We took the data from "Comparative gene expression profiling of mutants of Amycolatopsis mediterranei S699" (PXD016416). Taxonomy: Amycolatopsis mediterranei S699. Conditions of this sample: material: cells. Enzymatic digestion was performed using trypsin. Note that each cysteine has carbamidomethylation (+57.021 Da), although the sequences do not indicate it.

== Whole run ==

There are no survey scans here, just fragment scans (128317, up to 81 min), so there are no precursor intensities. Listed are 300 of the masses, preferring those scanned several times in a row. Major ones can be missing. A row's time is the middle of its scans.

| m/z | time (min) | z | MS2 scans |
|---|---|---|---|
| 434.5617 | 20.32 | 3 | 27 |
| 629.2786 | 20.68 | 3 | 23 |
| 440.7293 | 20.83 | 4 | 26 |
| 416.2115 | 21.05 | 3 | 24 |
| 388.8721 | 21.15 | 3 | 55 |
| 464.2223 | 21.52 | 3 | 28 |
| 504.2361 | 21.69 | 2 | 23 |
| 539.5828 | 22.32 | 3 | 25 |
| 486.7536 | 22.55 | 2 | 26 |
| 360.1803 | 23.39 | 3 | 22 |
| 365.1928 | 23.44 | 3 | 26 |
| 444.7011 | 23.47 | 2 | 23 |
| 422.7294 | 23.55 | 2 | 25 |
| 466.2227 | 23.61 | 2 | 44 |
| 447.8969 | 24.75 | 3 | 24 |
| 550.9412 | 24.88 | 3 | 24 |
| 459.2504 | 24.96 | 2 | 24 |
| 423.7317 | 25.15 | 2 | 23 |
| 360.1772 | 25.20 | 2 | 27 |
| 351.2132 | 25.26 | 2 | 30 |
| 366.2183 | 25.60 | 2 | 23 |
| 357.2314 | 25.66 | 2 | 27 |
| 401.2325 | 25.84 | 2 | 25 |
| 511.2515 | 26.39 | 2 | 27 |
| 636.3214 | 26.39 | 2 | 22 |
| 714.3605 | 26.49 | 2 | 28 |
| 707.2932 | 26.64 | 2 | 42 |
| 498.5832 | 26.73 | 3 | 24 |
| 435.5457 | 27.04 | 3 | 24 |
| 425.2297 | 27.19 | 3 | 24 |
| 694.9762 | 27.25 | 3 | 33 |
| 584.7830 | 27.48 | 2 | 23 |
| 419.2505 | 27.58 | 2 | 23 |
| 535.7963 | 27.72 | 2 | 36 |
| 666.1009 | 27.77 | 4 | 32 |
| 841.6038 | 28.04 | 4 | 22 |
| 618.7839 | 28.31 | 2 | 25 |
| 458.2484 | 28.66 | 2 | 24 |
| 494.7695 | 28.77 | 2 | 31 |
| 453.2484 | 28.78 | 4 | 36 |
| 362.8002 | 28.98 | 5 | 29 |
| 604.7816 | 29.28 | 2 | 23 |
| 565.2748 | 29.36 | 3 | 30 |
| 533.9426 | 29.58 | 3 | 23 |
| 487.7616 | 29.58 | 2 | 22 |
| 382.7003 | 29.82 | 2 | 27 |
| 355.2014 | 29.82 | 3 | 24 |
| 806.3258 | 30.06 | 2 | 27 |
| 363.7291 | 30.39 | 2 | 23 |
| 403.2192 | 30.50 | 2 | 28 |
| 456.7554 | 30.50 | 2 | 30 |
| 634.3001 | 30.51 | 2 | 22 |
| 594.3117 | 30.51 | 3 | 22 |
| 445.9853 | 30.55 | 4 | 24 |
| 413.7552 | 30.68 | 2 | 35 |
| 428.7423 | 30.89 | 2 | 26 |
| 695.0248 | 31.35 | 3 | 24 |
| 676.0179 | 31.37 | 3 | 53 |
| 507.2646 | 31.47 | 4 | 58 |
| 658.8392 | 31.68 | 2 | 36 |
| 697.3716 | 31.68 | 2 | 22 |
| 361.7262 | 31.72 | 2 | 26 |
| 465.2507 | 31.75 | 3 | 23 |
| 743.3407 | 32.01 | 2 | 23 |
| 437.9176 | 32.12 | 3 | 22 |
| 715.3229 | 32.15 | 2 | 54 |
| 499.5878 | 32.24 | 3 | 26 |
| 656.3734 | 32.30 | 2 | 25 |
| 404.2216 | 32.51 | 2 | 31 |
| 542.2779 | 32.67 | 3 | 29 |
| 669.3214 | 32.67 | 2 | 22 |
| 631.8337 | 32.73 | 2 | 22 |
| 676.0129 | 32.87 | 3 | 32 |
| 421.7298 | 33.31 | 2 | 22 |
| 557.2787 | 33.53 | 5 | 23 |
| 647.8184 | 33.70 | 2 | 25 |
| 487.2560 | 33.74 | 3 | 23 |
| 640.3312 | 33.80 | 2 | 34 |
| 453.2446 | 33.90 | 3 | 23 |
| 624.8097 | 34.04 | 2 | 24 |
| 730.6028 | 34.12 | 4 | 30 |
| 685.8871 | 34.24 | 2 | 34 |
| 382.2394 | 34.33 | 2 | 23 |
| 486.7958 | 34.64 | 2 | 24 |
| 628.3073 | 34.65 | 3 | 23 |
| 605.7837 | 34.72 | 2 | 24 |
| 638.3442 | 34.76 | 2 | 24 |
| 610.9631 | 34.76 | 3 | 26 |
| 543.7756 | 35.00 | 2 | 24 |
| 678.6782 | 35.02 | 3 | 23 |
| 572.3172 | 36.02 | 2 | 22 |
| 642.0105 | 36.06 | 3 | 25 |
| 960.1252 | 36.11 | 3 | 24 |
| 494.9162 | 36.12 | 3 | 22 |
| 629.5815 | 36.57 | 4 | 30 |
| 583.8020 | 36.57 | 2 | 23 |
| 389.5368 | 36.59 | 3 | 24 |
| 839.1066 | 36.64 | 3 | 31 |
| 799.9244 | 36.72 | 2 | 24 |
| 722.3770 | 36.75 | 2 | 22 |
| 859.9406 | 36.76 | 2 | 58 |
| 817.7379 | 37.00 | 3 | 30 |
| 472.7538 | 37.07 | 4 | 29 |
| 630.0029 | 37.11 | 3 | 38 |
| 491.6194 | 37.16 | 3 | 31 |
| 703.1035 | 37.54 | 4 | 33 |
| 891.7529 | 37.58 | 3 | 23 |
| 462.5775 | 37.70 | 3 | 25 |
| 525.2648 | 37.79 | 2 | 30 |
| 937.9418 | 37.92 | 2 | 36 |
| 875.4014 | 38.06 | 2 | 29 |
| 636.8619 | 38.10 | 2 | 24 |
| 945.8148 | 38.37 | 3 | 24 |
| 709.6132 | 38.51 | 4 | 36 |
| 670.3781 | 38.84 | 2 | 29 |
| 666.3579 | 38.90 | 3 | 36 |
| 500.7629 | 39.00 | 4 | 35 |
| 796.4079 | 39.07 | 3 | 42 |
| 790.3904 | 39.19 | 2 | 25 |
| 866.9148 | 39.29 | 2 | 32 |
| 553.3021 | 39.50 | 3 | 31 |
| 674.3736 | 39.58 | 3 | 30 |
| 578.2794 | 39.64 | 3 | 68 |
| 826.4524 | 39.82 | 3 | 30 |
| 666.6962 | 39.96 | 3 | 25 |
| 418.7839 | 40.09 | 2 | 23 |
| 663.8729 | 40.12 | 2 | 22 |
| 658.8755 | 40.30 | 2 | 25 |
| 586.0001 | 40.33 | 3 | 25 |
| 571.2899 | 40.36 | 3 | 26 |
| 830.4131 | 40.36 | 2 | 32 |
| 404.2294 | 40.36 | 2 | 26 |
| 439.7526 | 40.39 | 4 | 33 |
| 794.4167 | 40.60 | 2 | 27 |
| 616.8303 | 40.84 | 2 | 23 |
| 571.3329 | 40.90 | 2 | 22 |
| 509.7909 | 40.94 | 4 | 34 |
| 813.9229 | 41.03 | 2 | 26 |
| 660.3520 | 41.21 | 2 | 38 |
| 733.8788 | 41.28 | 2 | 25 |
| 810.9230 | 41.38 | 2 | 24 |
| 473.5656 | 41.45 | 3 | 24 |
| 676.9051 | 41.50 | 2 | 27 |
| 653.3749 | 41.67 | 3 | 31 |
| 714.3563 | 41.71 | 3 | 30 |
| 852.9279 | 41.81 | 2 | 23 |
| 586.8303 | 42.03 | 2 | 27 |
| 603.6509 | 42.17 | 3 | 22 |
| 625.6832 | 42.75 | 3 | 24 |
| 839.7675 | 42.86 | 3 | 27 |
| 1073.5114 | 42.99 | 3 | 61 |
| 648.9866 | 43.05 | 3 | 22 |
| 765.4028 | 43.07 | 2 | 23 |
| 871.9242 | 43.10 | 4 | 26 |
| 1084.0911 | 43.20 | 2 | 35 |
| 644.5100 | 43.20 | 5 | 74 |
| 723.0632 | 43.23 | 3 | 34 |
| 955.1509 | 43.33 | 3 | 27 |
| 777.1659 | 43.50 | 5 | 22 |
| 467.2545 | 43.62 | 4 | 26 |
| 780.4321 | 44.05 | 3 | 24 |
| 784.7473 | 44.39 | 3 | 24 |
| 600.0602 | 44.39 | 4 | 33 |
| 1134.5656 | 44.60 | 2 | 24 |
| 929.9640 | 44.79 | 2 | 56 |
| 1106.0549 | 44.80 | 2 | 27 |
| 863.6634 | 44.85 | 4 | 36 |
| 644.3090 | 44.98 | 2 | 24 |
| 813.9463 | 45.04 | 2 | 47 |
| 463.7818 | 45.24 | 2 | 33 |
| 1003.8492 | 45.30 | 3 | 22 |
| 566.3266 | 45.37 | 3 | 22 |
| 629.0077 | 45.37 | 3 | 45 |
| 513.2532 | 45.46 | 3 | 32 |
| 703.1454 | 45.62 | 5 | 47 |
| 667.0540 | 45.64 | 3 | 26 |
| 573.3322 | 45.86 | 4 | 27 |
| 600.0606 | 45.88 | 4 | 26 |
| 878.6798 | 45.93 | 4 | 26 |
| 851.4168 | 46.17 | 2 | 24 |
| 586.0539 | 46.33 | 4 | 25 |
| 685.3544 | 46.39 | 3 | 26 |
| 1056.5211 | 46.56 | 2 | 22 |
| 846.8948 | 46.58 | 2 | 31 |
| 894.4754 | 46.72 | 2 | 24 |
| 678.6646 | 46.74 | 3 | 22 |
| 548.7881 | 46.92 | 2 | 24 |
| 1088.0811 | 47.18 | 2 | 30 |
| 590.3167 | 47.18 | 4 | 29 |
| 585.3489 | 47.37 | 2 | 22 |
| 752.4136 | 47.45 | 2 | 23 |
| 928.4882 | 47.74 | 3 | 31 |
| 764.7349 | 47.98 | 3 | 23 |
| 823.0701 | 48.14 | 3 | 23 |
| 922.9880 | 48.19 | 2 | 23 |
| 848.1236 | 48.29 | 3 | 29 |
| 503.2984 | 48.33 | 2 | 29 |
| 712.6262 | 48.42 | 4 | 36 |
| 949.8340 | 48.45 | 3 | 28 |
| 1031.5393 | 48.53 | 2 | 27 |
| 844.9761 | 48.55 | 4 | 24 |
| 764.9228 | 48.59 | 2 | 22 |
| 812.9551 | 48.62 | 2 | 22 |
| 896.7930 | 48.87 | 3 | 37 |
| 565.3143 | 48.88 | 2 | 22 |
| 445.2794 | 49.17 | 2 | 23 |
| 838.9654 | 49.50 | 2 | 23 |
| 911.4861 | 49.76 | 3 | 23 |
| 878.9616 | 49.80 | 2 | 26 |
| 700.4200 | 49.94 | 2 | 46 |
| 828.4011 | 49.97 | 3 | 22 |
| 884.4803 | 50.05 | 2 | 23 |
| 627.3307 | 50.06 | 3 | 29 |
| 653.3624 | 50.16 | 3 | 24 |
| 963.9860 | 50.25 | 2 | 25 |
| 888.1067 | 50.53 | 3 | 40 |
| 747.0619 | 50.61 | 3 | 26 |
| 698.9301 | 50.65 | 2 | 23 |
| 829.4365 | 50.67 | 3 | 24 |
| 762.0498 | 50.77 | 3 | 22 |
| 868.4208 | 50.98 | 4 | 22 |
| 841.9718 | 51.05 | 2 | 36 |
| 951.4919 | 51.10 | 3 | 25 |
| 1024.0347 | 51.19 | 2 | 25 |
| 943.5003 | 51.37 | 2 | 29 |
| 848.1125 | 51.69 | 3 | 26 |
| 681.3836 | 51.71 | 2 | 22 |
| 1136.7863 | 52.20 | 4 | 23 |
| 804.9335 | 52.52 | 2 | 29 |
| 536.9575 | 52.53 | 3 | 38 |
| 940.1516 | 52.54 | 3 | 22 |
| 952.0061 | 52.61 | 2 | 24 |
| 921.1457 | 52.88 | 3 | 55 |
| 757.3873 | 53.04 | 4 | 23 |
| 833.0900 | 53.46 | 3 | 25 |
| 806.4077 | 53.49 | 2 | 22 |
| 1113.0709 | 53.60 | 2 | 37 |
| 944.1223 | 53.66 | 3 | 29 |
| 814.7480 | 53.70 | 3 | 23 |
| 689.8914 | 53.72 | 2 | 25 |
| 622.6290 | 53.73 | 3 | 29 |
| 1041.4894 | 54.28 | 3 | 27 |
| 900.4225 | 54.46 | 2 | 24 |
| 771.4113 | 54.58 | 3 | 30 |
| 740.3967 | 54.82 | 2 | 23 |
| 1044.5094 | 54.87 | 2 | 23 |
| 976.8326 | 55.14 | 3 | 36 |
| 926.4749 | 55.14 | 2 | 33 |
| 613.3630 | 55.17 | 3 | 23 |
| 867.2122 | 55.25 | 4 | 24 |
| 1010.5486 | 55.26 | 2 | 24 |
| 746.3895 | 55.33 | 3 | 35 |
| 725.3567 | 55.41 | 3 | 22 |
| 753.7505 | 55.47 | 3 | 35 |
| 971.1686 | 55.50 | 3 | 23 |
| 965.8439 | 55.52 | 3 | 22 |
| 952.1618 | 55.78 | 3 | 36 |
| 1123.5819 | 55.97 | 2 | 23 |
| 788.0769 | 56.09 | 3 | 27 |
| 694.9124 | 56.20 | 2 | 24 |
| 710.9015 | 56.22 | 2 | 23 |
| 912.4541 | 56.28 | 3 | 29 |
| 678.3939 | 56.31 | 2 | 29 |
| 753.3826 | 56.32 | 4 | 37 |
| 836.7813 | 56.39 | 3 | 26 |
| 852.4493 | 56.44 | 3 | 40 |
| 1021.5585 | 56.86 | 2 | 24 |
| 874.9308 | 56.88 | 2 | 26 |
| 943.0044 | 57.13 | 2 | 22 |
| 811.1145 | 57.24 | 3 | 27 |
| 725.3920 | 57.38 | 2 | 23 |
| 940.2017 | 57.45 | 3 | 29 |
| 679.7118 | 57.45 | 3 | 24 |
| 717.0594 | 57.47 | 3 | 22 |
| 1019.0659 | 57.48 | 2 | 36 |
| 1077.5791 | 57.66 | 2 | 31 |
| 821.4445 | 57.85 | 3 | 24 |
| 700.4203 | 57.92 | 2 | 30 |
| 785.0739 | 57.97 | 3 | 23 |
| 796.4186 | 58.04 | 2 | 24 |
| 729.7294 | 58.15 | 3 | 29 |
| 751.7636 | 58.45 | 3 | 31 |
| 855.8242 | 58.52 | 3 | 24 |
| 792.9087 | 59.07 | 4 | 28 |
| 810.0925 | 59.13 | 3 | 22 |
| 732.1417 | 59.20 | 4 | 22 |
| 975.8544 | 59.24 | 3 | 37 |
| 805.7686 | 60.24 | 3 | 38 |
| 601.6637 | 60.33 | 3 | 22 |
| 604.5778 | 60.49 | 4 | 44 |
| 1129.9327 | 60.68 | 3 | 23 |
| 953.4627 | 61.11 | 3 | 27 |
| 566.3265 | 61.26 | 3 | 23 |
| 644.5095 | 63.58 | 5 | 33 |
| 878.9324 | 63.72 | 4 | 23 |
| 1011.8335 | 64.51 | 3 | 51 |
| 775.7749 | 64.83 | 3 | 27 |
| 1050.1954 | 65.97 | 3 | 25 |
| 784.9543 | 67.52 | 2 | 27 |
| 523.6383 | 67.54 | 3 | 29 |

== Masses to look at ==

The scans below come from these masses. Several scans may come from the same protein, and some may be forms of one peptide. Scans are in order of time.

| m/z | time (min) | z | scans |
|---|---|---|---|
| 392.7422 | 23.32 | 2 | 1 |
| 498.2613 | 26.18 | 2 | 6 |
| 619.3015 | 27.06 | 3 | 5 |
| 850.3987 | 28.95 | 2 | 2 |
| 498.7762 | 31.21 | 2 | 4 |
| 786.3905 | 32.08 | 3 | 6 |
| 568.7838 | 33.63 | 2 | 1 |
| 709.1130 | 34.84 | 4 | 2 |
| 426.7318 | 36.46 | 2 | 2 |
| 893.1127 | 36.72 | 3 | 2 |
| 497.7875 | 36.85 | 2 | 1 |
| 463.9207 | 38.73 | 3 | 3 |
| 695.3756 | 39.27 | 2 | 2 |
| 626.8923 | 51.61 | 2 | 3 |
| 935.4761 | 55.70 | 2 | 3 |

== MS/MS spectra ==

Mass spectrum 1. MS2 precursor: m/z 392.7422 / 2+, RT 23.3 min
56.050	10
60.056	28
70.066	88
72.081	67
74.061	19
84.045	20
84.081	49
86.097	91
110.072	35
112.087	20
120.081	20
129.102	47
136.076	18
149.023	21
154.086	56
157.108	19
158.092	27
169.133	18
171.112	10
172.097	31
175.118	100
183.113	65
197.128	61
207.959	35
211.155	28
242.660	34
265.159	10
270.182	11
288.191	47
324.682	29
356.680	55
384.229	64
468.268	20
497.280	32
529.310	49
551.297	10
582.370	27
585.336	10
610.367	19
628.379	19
Possible peptides:
1) RVPGSIR 99%
Source protein: histidine kinase (RAM_26850, A0A9R0P062)
Peak identities:
* 175.118 = y1
* 86.097 = immonium L/I
* 70.066 = immonium P
* 72.081 = immonium V
* 384.229 = prec-NH3^2+
* 529.310 = y5
* 497.280 = b5
* 158.092 = y1-NH3
* 582.370 = a6
* 112.087 = immonium R-NH3
* 157.108 = y1-H2O
* 610.367 = b6
* 628.379 = y6
* 265.159 = y5^2+

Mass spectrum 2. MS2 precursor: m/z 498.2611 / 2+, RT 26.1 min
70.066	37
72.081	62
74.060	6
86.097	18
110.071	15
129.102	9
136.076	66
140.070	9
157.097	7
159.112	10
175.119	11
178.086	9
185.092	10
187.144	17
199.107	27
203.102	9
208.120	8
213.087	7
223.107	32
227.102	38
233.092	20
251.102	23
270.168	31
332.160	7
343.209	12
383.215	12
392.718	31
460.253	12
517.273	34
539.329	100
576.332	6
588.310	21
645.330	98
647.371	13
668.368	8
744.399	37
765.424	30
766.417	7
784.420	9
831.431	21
Possible peptides:
1) ETPEPVAPR 99%
Source protein: histidine kinase (RAM_26850, A0A9R0P062)
Peak identities:
* 539.329 = y5
* 72.081 = immonium V
* 70.066 = immonium P
* 270.168 = y5^2+
* 765.424 = y7
* 383.215 = y7^2+
* 343.209 = y3
* 175.119 = y1
* 203.102 = a2
* 668.368 = y6
* 213.087 = b2-H2O
* 74.060 = immonium T
Probably mixed in: YSVGAGPSTR, 2+, precursor 497.75. Ions: b2 251.102, y4 460.253, y5 517.273, y6 588.310, y7 645.330, y8 744.399, y9 831.431

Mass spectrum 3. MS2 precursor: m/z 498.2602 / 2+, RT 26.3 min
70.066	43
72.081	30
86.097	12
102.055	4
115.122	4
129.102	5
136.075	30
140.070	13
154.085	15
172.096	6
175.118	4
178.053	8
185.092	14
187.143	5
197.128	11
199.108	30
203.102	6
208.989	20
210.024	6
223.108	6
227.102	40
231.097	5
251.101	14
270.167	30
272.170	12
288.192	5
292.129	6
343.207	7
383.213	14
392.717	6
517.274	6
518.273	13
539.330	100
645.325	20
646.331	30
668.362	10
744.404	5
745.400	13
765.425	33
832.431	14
The same precursor as scan 2 and at about the same time. The peaks in common include that scan's y1, y3, y5, y5^2+, y6, y7 and y7^2+.
Possible peptides:
1) ETPEPVAPR 99%
Source protein: histidine kinase (RAM_26850, A0A9R0P062)
Peak identities:
* 539.330 = y5
* 70.066 = immonium P
* 227.102 = PE internal
* 765.425 = y7
* 270.167 = y5^2+
* 72.081 = immonium V
* 199.108 = TP internal
* 383.213 = y7^2+
* 272.170 = y2
* 197.128 = PV internal
* 668.362 = y6
* 343.207 = y3
* 203.102 = a2
* 231.097 = b2
* 175.118 = y1
* 102.055 = a1

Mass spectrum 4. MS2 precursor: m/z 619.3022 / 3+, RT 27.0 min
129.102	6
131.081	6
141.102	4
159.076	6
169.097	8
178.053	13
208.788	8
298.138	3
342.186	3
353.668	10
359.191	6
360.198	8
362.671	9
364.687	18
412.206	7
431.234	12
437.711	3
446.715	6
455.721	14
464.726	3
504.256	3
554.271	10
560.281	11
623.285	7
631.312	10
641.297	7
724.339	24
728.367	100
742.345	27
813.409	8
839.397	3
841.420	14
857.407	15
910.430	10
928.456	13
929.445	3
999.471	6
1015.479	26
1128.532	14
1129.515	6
Possible peptides:
1) RGGAPDSTVSAEPAEAGAGR 99%
Source protein: histidine kinase (RAM_26850, A0A9R0P062)
Peak identities:
* 728.367 = y8
* 742.345 = b8
* 1015.479 = y11
* 724.339 = b8-H2O
* 364.687 = y8^2+
* 857.407 = y9
* 841.420 = b9
* 1128.532 = b12
* 455.721 = b10-H2O^2+
* 928.456 = b10
* 431.234 = y5
* 560.281 = y6
* 554.271 = b6
* 631.312 = y7
* 910.430 = b10-H2O
* 362.671 = b8-H2O^2+
* 169.097 = AP internal
* 360.198 = y4
* 641.297 = b7
* 412.206 = b9-H2O^2+
* 623.285 = b7-H2O
* 999.471 = b11
* 159.076 = SA internal
* 131.081 = SA-CO internal
* 359.191 = TVSA internal
* 141.102 = AP-CO internal
* 342.186 = b4
* 839.397 = y9-H2O
* 464.726 = b10^2+
* 298.138 = AEP internal

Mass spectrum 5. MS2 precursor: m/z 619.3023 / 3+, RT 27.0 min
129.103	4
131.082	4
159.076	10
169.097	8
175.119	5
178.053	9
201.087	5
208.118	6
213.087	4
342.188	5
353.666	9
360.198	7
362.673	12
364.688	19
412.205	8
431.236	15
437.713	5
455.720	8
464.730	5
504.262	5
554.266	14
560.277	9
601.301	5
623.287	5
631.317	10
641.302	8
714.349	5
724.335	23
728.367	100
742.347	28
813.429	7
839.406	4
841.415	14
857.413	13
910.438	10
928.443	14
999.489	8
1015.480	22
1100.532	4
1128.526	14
Same precursor as scan 4 and at about the same time. The peaks in common include that scan's y4, y5, y6, y7, y8, y8^2+, y9 and y11.
Possible peptides:
1) RGGAPDSTVSAEPAEAGAGR 99%
Source protein: histidine kinase (RAM_26850, A0A9R0P062)
Peak identities:
* 728.367 = y8
* 742.347 = b8
* 724.335 = b8-H2O
* 1015.480 = y11
* 364.688 = y8^2+
* 431.236 = y5
* 1128.526 = b12
* 554.266 = b6
* 841.415 = b9
* 928.443 = b10
* 857.413 = y9
* 362.673 = b8-H2O^2+
* 159.076 = SA internal
* 910.438 = b10-H2O
* 631.317 = y7
* 560.277 = y6
* 455.720 = b10-H2O^2+
* 169.097 = AP internal
* 641.302 = b7
* 412.205 = b9-H2O^2+
* 999.489 = b11
* 360.198 = y4
* 342.188 = b4
* 623.287 = b7-H2O
* 464.730 = b10^2+
* 175.119 = y1
* 201.087 = AE internal
* 714.349 = a8
* 839.406 = y9-H2O
* 213.087 = PD internal
* 1100.532 = a12
* 131.082 = SA-CO internal

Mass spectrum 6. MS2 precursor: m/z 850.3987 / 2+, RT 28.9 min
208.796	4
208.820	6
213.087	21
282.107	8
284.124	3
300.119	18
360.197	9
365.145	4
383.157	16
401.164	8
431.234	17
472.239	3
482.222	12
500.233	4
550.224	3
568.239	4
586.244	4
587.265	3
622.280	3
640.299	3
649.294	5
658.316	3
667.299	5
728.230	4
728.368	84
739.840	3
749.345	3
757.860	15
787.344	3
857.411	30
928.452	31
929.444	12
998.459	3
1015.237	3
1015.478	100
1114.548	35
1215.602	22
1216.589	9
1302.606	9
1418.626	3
Against scan 4, this peptide measures about 156.10 Da lighter. Recurring here: that scan's y4, y5, y8, y9 and y11. Shifted by that mass: scan 4's b8 to 586.244 (b7 here).
Possible peptides:
1) GGAPDSTVSAEPAEAGAGR 99%
Source protein: histidine kinase (RAM_26850, A0A9R0P062)
Peak identities:
* 1015.478 = y11
* 728.368 = y8
* 1114.548 = y12
* 928.452 = y10
* 857.411 = y9
* 1215.602 = y13
* 213.087 = PD internal
* 300.119 = PDS internal
* 431.234 = y5
* 757.860 = y16^2+
* 1302.606 = y14
* 360.197 = y4
* 401.164 = PDST internal
* 282.107 = PDS-H2O internal
* 667.299 = b8-H2O
* 500.233 = PDSTV internal
* 568.239 = b7-H2O
* 586.244 = b7
* 749.345 = y16-NH3^2+
* 998.459 = y11-NH3
* 587.265 = PDSTVS internal
* 284.124 = APD internal

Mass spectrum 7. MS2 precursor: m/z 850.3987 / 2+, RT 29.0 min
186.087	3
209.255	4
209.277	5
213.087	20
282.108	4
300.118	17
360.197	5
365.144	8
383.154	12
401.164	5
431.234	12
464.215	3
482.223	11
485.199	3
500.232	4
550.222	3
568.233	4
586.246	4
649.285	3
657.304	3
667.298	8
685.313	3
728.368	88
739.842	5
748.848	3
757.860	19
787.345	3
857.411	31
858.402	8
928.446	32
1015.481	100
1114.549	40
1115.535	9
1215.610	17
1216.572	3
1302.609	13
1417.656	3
Same precursor as scan 6 and at about the same time. The peaks in common include that scan's y4, y5, y8, y9, y10, y11, y12 and y16^2+.
Possible peptides:
1) GGAPDSTVSAEPAEAGAGR 99%
Source protein: histidine kinase (RAM_26850, A0A9R0P062)
Peak identities:
* 1015.481 = y11
* 728.368 = y8
* 1114.549 = y12
* 928.446 = y10
* 857.411 = y9
* 213.087 = PD internal
* 757.860 = y16^2+
* 300.118 = PDS internal
* 431.234 = y5
* 667.298 = b8-H2O
* 401.164 = PDST internal
* 360.197 = y4
* 568.233 = b7-H2O
* 586.246 = b7
* 500.232 = PDSTV internal
* 282.108 = PDS-H2O internal
* 748.848 = y16-H2O^2+
* 1417.656 = y15
* 485.199 = b6
* 186.087 = b3
* 685.313 = b8

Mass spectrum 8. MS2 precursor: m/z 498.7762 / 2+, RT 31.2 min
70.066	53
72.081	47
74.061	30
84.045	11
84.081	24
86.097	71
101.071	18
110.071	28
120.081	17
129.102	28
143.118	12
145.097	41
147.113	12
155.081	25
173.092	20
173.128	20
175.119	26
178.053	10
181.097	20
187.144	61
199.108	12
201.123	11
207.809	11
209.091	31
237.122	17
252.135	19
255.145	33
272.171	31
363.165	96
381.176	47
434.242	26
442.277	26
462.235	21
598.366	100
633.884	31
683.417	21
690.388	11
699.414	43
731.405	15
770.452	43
Possible peptides:
1) EPATVGGLPR 99%
Source protein: histidine kinase (RAM_26850, A0A9R0P062)
Peak identities:
* 598.366 = y6
* 86.097 = immonium L/I
* 70.066 = immonium P
* 72.081 = immonium V
* 381.176 = b4-H2O
* 770.452 = y8
* 699.414 = y7
* 145.097 = AT-CO internal
* 255.145 = y2-NH3
* 209.091 = b2-H2O
* 272.171 = y2
* 74.061 = immonium T
* 175.119 = y1
* 442.277 = y4
* 155.081 = AT-H2O internal
* 173.092 = AT internal
* 173.128 = TV-CO internal
* 199.108 = a2
* 84.045 = immonium E-H2O
* 201.123 = TV internal

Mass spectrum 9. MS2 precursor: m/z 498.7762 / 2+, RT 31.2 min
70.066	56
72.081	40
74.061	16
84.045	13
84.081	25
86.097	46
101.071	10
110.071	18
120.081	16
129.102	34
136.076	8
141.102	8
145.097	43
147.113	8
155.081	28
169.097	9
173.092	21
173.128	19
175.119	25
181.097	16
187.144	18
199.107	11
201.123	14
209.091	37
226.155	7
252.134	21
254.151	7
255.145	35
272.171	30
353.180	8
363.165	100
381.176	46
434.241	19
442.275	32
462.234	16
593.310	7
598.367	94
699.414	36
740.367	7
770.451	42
The same precursor as scan 8 and at about the same time. The peaks in common include scan 8's y1, y2, y4, y6, y7 and y8.
Possible peptides:
1) EPATVGGLPR 99%
Source protein: histidine kinase (RAM_26850, A0A9R0P062)
Peak identities:
* 598.367 = y6
* 70.066 = immonium P
* 381.176 = b4-H2O
* 86.097 = immonium L/I
* 145.097 = AT-CO internal
* 770.451 = y8
* 72.081 = immonium V
* 209.091 = b2-H2O
* 699.414 = y7
* 255.145 = y2-NH3
* 442.275 = y4
* 272.171 = y2
* 155.081 = AT-H2O internal
* 175.119 = y1
* 173.092 = AT internal
* 173.128 = TV-CO internal
* 74.061 = immonium T
* 201.123 = TV internal
* 84.045 = immonium E-H2O
* 199.107 = a2
* 169.097 = PA internal
* 141.102 = PA-CO internal

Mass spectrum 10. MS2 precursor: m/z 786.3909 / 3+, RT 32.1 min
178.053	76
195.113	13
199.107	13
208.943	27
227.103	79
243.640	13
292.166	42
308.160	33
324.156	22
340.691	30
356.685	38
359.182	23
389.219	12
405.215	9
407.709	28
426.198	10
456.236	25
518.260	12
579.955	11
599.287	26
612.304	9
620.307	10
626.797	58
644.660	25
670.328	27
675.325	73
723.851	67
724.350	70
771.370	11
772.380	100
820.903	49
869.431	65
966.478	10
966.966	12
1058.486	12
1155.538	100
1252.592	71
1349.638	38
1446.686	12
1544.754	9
Possible peptides:
1) GAAPEPPPPPPPPPGETTATGHER 99%
Source protein: histidine kinase (RAM_26850, A0A9R0P062)
Peak identities:
* 772.380 = y15^2+
* 1155.538 = y11
* 227.103 = PE internal
* 675.325 = y13^2+
* 1252.592 = y12
* 724.350 = y14^2+ isotope
* 723.851 = y14^2+
* 869.431 = y17^2+
* 626.797 = y12^2+
* 820.903 = y16^2+
* 292.166 = PPP internal
* 1349.638 = y13
* 670.328 = y6
* 599.287 = y5
* 324.156 = PEP internal
* 195.113 = PP internal
* 199.107 = PE-CO internal
* 518.260 = PEPPP internal
* 1446.686 = y14
* 389.219 = PPPP internal
* 1058.486 = y10
* 771.370 = y7
* 426.198 = b5
* 620.307 = b7
* 966.478 = y19^2+

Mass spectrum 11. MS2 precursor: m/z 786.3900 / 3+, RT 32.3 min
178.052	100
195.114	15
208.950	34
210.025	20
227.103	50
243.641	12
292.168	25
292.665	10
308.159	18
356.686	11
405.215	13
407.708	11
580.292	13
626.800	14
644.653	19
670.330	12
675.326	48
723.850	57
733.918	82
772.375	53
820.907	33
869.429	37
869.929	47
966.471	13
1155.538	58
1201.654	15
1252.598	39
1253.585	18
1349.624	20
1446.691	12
Same precursor as scan 10 and at about the same time. Shared peaks include scan 10's y13, y13^2+, y14, y14^2+, y15^2+, y16^2+, y17^2+ and y19^2+.
Possible peptides:
1) GAAPEPPPPPPPPPGETTATGHER 90%
Source protein: histidine kinase (RAM_26850, A0A9R0P062)
Peak identities:
* 1155.538 = y11
* 723.850 = y14^2+
* 772.375 = y15^2+
* 227.103 = PE internal
* 675.326 = y13^2+
* 869.929 = y17^2+ isotope
* 1252.598 = y12
* 869.429 = y17^2+
* 820.907 = y16^2+
* 292.168 = PPP internal
* 1349.624 = y13
* 195.114 = PP internal
* 626.800 = y12^2+
* 966.471 = y19^2+
* 1446.691 = y14
* 670.330 = y6

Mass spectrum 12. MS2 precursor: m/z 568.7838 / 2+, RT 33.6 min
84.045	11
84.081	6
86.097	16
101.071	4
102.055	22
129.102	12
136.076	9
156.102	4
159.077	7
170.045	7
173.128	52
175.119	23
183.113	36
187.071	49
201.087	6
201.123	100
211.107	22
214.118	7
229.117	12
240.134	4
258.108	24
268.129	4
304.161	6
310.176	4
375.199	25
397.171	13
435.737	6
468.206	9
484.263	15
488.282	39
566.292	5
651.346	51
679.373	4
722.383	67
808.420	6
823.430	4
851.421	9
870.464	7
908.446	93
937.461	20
Possible peptides:
1) EVGEAYLAER 99%
Source protein: Oxidoreductase (RAM_32245, A0A9R0P218)
Peak identities:
* 201.123 = a2
* 908.446 = y8
* 722.383 = y6
* 651.346 = y5
* 187.071 = GE internal
* 488.282 = y4
* 375.199 = y3
* 258.108 = GEA internal
* 175.119 = y1
* 211.107 = b2-H2O
* 102.055 = a1
* 86.097 = immonium L/I
* 397.171 = b4-H2O
* 229.117 = b2
* 84.045 = immonium E-H2O
* 851.421 = y7
* 468.206 = b5-H2O
* 136.076 = immonium Y
* 159.077 = GE-CO internal
* 304.161 = y2
* 201.087 = EA internal
* 268.129 = b3-H2O

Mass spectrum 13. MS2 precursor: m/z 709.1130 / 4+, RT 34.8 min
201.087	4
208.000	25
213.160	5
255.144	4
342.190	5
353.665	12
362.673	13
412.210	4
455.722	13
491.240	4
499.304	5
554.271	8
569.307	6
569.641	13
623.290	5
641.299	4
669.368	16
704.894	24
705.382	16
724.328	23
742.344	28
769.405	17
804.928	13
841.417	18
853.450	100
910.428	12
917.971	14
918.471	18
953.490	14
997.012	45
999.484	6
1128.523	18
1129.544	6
Relative to scan 5, this peptide measures about 977.54 Da heavier. Shared peaks include that scan's b4, b6, b7, b8, b9, b11 and b12. Shifted by that mass, divided by the ion's charge: that scan's y8^2+ to 853.450 (y18^2+ here).
Possible peptides:
1) RGGAPDSTVSAEPAEAGAGREPATVGGLPR 90%
Source protein: histidine kinase (RAM_26850, A0A9R0P062)
Peak identities:
* 853.450 = y18^2+
* 997.012 = y21^2+
* 742.344 = b8
* 704.894 = y15^2+
* 724.328 = b8-H2O
* 1128.523 = b12
* 918.471 = y19^2+ isotope
* 841.417 = b9
* 769.405 = y16^2+
* 669.368 = y14^2+
* 953.490 = y20^2+
* 917.971 = y19^2+
* 455.722 = b10-H2O^2+
* 804.928 = y17^2+
* 362.673 = b8-H2O^2+
* 910.428 = b10-H2O
* 554.271 = b6
* 999.484 = b11
* 569.307 = y18^3+
* 499.304 = y5
* 623.290 = b7-H2O
* 342.190 = b4
* 641.299 = b7
* 491.240 = b11-H2O^2+
* 412.210 = b9-H2O^2+
* 255.144 = y2-NH3
* 201.087 = AE internal

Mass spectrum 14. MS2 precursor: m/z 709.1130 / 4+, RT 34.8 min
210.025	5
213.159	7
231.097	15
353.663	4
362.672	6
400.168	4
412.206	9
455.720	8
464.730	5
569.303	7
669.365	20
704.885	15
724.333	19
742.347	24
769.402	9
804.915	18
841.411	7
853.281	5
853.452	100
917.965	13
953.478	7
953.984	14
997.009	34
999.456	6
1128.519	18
The same precursor as scan 13 and at about the same time. Recurring here: that scan's y15^2+, y16^2+, y17^2+, y18^2+, y18^3+, y19^2+, y20^2+ and y21^2+.
Possible peptides:
1) RGGAPDSTVSAEPAEAGAGREPATVGGLPR 90%
Source protein: histidine kinase (RAM_26850, A0A9R0P062)
Peak identities:
* 853.452 = y18^2+
* 997.009 = y21^2+
* 742.347 = b8
* 669.365 = y14^2+
* 724.333 = b8-H2O
* 804.915 = y17^2+
* 1128.519 = b12
* 704.885 = y15^2+
* 953.984 = y20^2+ isotope
* 917.965 = y19^2+
* 412.206 = b9-H2O^2+
* 769.402 = y16^2+
* 455.720 = b10-H2O^2+
* 953.478 = y20^2+
* 841.411 = b9
* 569.303 = y18^3+
* 362.672 = b8-H2O^2+
* 464.730 = b10^2+

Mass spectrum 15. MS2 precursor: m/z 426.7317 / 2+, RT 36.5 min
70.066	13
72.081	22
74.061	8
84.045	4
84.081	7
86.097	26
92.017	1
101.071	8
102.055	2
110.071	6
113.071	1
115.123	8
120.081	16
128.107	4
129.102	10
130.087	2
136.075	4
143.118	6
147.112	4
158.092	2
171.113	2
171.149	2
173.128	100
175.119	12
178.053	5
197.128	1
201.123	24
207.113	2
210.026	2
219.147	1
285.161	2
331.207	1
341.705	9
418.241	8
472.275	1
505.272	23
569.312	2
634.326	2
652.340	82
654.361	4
Possible peptides:
1) TVFSSGVR 99%
Source protein: histidine kinase (RAM_26850, A0A9R0P062)
Peak identities:
* 173.128 = a2
* 652.340 = y6
* 201.123 = b2
* 505.272 = y5
* 72.081 = immonium V
* 120.081 = immonium F
* 175.119 = y1
* 418.241 = y4
* 74.061 = a1
* 634.326 = y6-H2O
* 158.092 = y1-NH3
* 331.207 = y3

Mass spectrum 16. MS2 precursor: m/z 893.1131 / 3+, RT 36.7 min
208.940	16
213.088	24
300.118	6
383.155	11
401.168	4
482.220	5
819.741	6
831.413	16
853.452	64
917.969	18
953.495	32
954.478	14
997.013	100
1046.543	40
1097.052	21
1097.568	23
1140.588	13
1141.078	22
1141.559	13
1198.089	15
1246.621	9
Relative to scan 13, this peptide measures about 156.11 Da lighter. The peaks in common include that scan's y18^2+, y19^2+, y20^2+ and y21^2+.
Possible peptides:
1) GGAPDSTVSAEPAEAGAGREPATVGGLPR 90%
Source protein: histidine kinase (RAM_26850, A0A9R0P062)
Peak identities:
* 997.013 = y21^2+
* 853.452 = y18^2+
* 1046.543 = y22^2+
* 953.495 = y20^2+
* 213.088 = PD internal
* 1097.052 = y23^2+
* 917.969 = y19^2+
* 831.413 = y26^3+
* 1198.089 = y25^2+
* 1140.588 = y24^2+
* 1246.621 = y26^2+
* 300.118 = PDS internal
* 401.168 = PDST internal

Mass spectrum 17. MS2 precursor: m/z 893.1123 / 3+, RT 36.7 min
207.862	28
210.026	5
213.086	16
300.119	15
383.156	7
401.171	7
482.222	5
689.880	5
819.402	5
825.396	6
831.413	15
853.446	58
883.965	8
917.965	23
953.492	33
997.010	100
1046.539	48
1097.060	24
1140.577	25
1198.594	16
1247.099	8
Same precursor as scan 16 and at about the same time. Recurring here: that scan's y18^2+, y19^2+, y20^2+, y21^2+, y22^2+, y23^2+, y24^2+ and y26^3+.
Possible peptides:
1) GGAPDSTVSAEPAEAGAGREPATVGGLPR 90%
Source protein: histidine kinase (RAM_26850, A0A9R0P062)
Peak identities:
* 997.010 = y21^2+
* 853.446 = y18^2+
* 1046.539 = y22^2+
* 953.492 = y20^2+
* 1140.577 = y24^2+
* 1097.060 = y23^2+
* 917.965 = y19^2+
* 213.086 = PD internal
* 300.119 = PDS internal
* 831.413 = y26^3+

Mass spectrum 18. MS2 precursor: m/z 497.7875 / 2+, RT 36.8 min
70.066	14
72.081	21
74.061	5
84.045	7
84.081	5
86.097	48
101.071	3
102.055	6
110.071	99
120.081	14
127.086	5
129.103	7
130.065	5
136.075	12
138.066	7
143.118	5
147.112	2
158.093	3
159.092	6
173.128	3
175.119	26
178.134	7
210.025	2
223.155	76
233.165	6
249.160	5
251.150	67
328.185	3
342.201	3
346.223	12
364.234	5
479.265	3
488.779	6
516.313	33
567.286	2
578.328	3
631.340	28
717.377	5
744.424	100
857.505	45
Possible peptides:
1) HLIDVIER 99%
Source protein: Oxidoreductase (RAM_32245, A0A9R0P218)
Peak identities:
* 744.424 = y6
* 110.071 = immonium H
* 223.155 = a2
* 251.150 = b2
* 86.097 = immonium L/I
* 857.505 = y7
* 516.313 = y4
* 631.340 = y5
* 175.119 = y1
* 72.081 = immonium V
* 346.223 = b3-H2O
* 84.045 = immonium E-H2O
* 488.779 = prec-H2O^2+
* 102.055 = immonium E
* 364.234 = b3
* 578.328 = b5
* 328.185 = IDV internal
* 479.265 = b4
* 158.093 = y1-NH3
* 342.201 = LID internal

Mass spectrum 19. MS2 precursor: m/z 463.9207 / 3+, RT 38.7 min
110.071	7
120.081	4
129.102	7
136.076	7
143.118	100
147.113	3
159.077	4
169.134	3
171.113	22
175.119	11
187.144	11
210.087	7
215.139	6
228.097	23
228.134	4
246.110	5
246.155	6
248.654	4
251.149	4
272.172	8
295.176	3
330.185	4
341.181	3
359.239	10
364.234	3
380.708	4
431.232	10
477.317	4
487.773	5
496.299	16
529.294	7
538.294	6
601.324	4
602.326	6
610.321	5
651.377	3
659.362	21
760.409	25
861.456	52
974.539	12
Possible peptides:
1) GLGSTLTTYHLAR 99%
Source protein: Oxidoreductase (RAM_32245, A0A9R0P218)
Peak identities:
* 143.118 = a2
* 861.456 = y7
* 760.409 = y6
* 228.097 = GST-H2O internal
* 171.113 = b2
* 659.362 = y5
* 496.299 = y4
* 974.539 = y8
* 175.119 = y1
* 187.144 = TL-CO internal
* 431.232 = y7^2+
* 359.239 = y3
* 136.076 = immonium Y
* 110.071 = immonium H
* 529.294 = b6
* 215.139 = TL internal
* 246.155 = y2
* 538.294 = y9^2+
* 487.773 = y8^2+
* 610.321 = y11^2+
* 246.110 = GST internal
* 601.324 = y11-H2O^2+
* 251.149 = HL internal
* 228.134 = b3
* 380.708 = y6^2+
* 248.654 = y4^2+
* 330.185 = y5^2+

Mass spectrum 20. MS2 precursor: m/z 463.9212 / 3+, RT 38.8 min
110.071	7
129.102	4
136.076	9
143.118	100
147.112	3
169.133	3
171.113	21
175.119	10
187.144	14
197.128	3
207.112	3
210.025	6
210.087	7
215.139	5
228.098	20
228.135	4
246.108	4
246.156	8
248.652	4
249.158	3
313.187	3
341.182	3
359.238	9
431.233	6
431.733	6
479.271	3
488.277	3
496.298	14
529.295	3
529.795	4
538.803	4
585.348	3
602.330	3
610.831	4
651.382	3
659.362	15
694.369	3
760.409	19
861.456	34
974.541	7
Same precursor as scan 19 and at about the same time. Shared peaks include scan 19's y3, y4, y4^2+, y5, y6, y7, y7^2+ and y8.
Possible peptides:
1) GLGSTLTTYHLAR 99%
Source protein: Oxidoreductase (RAM_32245, A0A9R0P218)
Peak identities:
* 143.118 = a2
* 861.456 = y7
* 171.113 = b2
* 228.098 = GST-H2O internal
* 760.409 = y6
* 659.362 = y5
* 496.298 = y4
* 187.144 = TL-CO internal
* 175.119 = y1
* 136.076 = immonium Y
* 359.238 = y3
* 246.156 = y2
* 974.541 = y8
* 110.071 = immonium H
* 431.233 = y7^2+
* 215.139 = TL internal
* 248.652 = y4^2+
* 228.135 = b3
* 246.108 = GST internal
* 479.271 = y4-NH3
* 197.128 = TL-H2O internal
* 529.295 = b6

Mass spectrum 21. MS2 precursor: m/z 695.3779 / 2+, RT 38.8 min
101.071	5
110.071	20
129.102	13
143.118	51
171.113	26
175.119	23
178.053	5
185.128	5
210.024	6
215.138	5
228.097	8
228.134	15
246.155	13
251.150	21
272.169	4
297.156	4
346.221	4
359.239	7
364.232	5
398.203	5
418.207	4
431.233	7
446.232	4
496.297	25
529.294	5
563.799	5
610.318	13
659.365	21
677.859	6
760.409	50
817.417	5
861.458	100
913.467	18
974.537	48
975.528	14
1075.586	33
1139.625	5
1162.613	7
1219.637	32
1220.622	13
The same neutral mass as scan 20, at another charge and at about the same time. Recurring here: scan 20's y2, y3, y4, y5, y6, y7, y7^2+ and y8.
Possible peptides:
1) GLGSTLTTYHLAR 99%
Source protein: Oxidoreductase (RAM_32245, A0A9R0P218)
Peak identities:
* 861.458 = y7
* 143.118 = a2
* 760.409 = y6
* 974.537 = y8
* 1075.586 = y9
* 1219.637 = y11
* 171.113 = b2
* 496.297 = y4
* 175.119 = y1
* 659.365 = y5
* 251.150 = HL internal
* 110.071 = immonium H
* 228.134 = b3
* 610.318 = y11^2+
* 246.155 = y2
* 359.239 = y3
* 431.233 = y7^2+
* 1162.613 = y10
* 529.294 = b6
* 563.799 = b11-H2O^2+
* 398.203 = b5-H2O
* 215.138 = TL internal
* 185.128 = LA internal
* 297.156 = b4-H2O

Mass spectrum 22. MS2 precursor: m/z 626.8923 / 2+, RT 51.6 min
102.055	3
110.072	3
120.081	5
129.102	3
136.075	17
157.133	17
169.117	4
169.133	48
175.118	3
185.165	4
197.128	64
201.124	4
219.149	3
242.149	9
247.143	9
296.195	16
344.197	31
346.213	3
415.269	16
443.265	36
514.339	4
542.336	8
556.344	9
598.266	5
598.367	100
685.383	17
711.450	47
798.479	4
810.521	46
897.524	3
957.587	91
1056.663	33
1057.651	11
Possible peptides:
1) VPVFVIPVVAGR 99%
Source protein: Oxidoreductase (RAM_32245, A0A9R0P218)
Peak identities:
* 598.367 = y6
* 957.587 = y9
* 197.128 = b2
* 169.133 = a2
* 711.450 = y7
* 810.521 = y8
* 443.265 = b4
* 1056.663 = y10
* 344.197 = PVF internal
* 415.269 = a4
* 296.195 = b3
* 247.143 = VF internal
* 542.336 = b5
* 120.081 = immonium F
* 514.339 = a5
* 346.213 = VFV internal
* 219.149 = VF-CO internal
* 175.118 = y1

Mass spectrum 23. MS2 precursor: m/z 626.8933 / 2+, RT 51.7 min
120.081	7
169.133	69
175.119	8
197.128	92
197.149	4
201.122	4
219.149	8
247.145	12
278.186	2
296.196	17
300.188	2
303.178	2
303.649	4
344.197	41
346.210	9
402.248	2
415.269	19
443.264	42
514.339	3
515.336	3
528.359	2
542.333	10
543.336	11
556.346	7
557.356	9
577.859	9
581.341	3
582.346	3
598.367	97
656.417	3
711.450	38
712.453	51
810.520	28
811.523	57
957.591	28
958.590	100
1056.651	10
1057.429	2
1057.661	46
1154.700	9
Same precursor as scan 22 and at about the same time. Shared peaks include that scan's b4, b5, y1, y6, y7, y8, y9 and y10.
Possible peptides:
1) VPVFVIPVVAGR 99%
Source protein: Oxidoreductase (RAM_32245, A0A9R0P218)
Peak identities:
* 598.367 = y6
* 197.128 = b2
* 169.133 = a2
* 443.264 = b4
* 344.197 = PVF internal
* 711.450 = y7
* 810.520 = y8
* 957.591 = y9
* 415.269 = a4
* 296.196 = b3
* 247.145 = VF internal
* 1056.651 = y10
* 542.333 = b5
* 346.210 = VFV internal
* 175.119 = y1
* 219.149 = VF-CO internal
* 556.346 = PVFVI internal
* 120.081 = immonium F
* 581.341 = y6-NH3
* 514.339 = a5
* 278.186 = b3-H2O
* 402.248 = y4
* 303.178 = y3

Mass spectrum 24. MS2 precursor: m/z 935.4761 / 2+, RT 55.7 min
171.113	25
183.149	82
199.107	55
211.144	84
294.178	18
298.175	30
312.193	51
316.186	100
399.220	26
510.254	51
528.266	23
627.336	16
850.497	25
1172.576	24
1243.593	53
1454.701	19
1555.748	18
Possible peptides:
1) TPLSEVAFLDHWGTPLS 90%
Source protein: Oxidoreductase (RAM_32245, A0A9R0P218)
Peak identities:
* 316.186 = y3
* 211.144 = PL internal
* 183.149 = PL-CO internal
* 199.107 = b2
* 1243.593 = y11
* 312.193 = b3
* 510.254 = b5-H2O
* 298.175 = y3-H2O
* 399.220 = b4
* 171.113 = a2
* 1172.576 = y10
* 528.266 = b5
* 294.178 = b3-H2O
* 627.336 = b6

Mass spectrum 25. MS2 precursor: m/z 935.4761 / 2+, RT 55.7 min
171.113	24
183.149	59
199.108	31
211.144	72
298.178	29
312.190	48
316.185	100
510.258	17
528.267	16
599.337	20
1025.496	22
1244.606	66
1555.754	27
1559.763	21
The same precursor as scan 24 and at about the same time. The peaks in common include scan 24's b2, b3, b5 and y3.
Possible peptides:
1) TPLSEVAFLDHWGTPLS 90%
Source protein: Oxidoreductase (RAM_32245, A0A9R0P218)
Peak identities:
* 316.185 = y3
* 211.144 = PL internal
* 183.149 = PL-CO internal
* 312.190 = b3
* 199.108 = b2
* 298.178 = y3-H2O
* 171.113 = a2
* 1025.496 = y9
* 510.258 = b5-H2O
* 528.267 = b5

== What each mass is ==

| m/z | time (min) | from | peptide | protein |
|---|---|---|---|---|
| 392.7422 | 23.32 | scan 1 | RVPGSIR | histidine kinase (A0A9R0P062) |
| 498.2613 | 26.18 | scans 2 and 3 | ETPEPVAPR | histidine kinase (A0A9R0P062) |
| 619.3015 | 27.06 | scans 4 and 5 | RGGAPDSTVSAEPAEAGAGR | histidine kinase (A0A9R0P062) |
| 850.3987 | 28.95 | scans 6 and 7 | GGAPDSTVSAEPAEAGAGR | histidine kinase (A0A9R0P062) |
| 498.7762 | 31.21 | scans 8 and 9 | EPATVGGLPR | histidine kinase (A0A9R0P062) |
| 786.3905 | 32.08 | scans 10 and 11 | GAAPEPPPPPPPPPGETTATGHER | histidine kinase (A0A9R0P062) |
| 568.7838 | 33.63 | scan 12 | EVGEAYLAER | Oxidoreductase (A0A9R0P218) |
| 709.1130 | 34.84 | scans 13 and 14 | RGGAPDSTVSAEPAEAGAGREPATVGGLPR | histidine kinase (A0A9R0P062) |
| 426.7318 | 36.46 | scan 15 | TVFSSGVR | histidine kinase (A0A9R0P062) |
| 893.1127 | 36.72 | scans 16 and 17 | GGAPDSTVSAEPAEAGAGREPATVGGLPR | histidine kinase (A0A9R0P062) |
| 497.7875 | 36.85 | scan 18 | HLIDVIER | Oxidoreductase (A0A9R0P218) |
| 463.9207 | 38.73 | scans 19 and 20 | GLGSTLTTYHLAR | Oxidoreductase (A0A9R0P218) |
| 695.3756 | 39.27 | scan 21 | GLGSTLTTYHLAR | Oxidoreductase (A0A9R0P218) |
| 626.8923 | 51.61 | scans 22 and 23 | VPVFVIPVVAGR | Oxidoreductase (A0A9R0P218) |
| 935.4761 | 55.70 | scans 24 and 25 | TPLSEVAFLDHWGTPLS | Oxidoreductase (A0A9R0P218) |

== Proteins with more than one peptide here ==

- Scans 1, 2, 3, 4, 5, 6, 7, 8, 9, 10, 11, 13, 14, 15, 16 and 17: 9 peptides of histidine kinase (RAM_26850, A0A9R0P062). These scans cover residues 291-298, 305-334, 343-351 and 376-406 of its 438 residues.
- Scans 12, 18, 19, 20, 21, 22, 23, 24 and 25: 5 peptides of Oxidoreductase (RAM_32245, A0A9R0P218). These scans cover residues 67-76, 90-109, 139-151 and 187-203 of its 203 residues.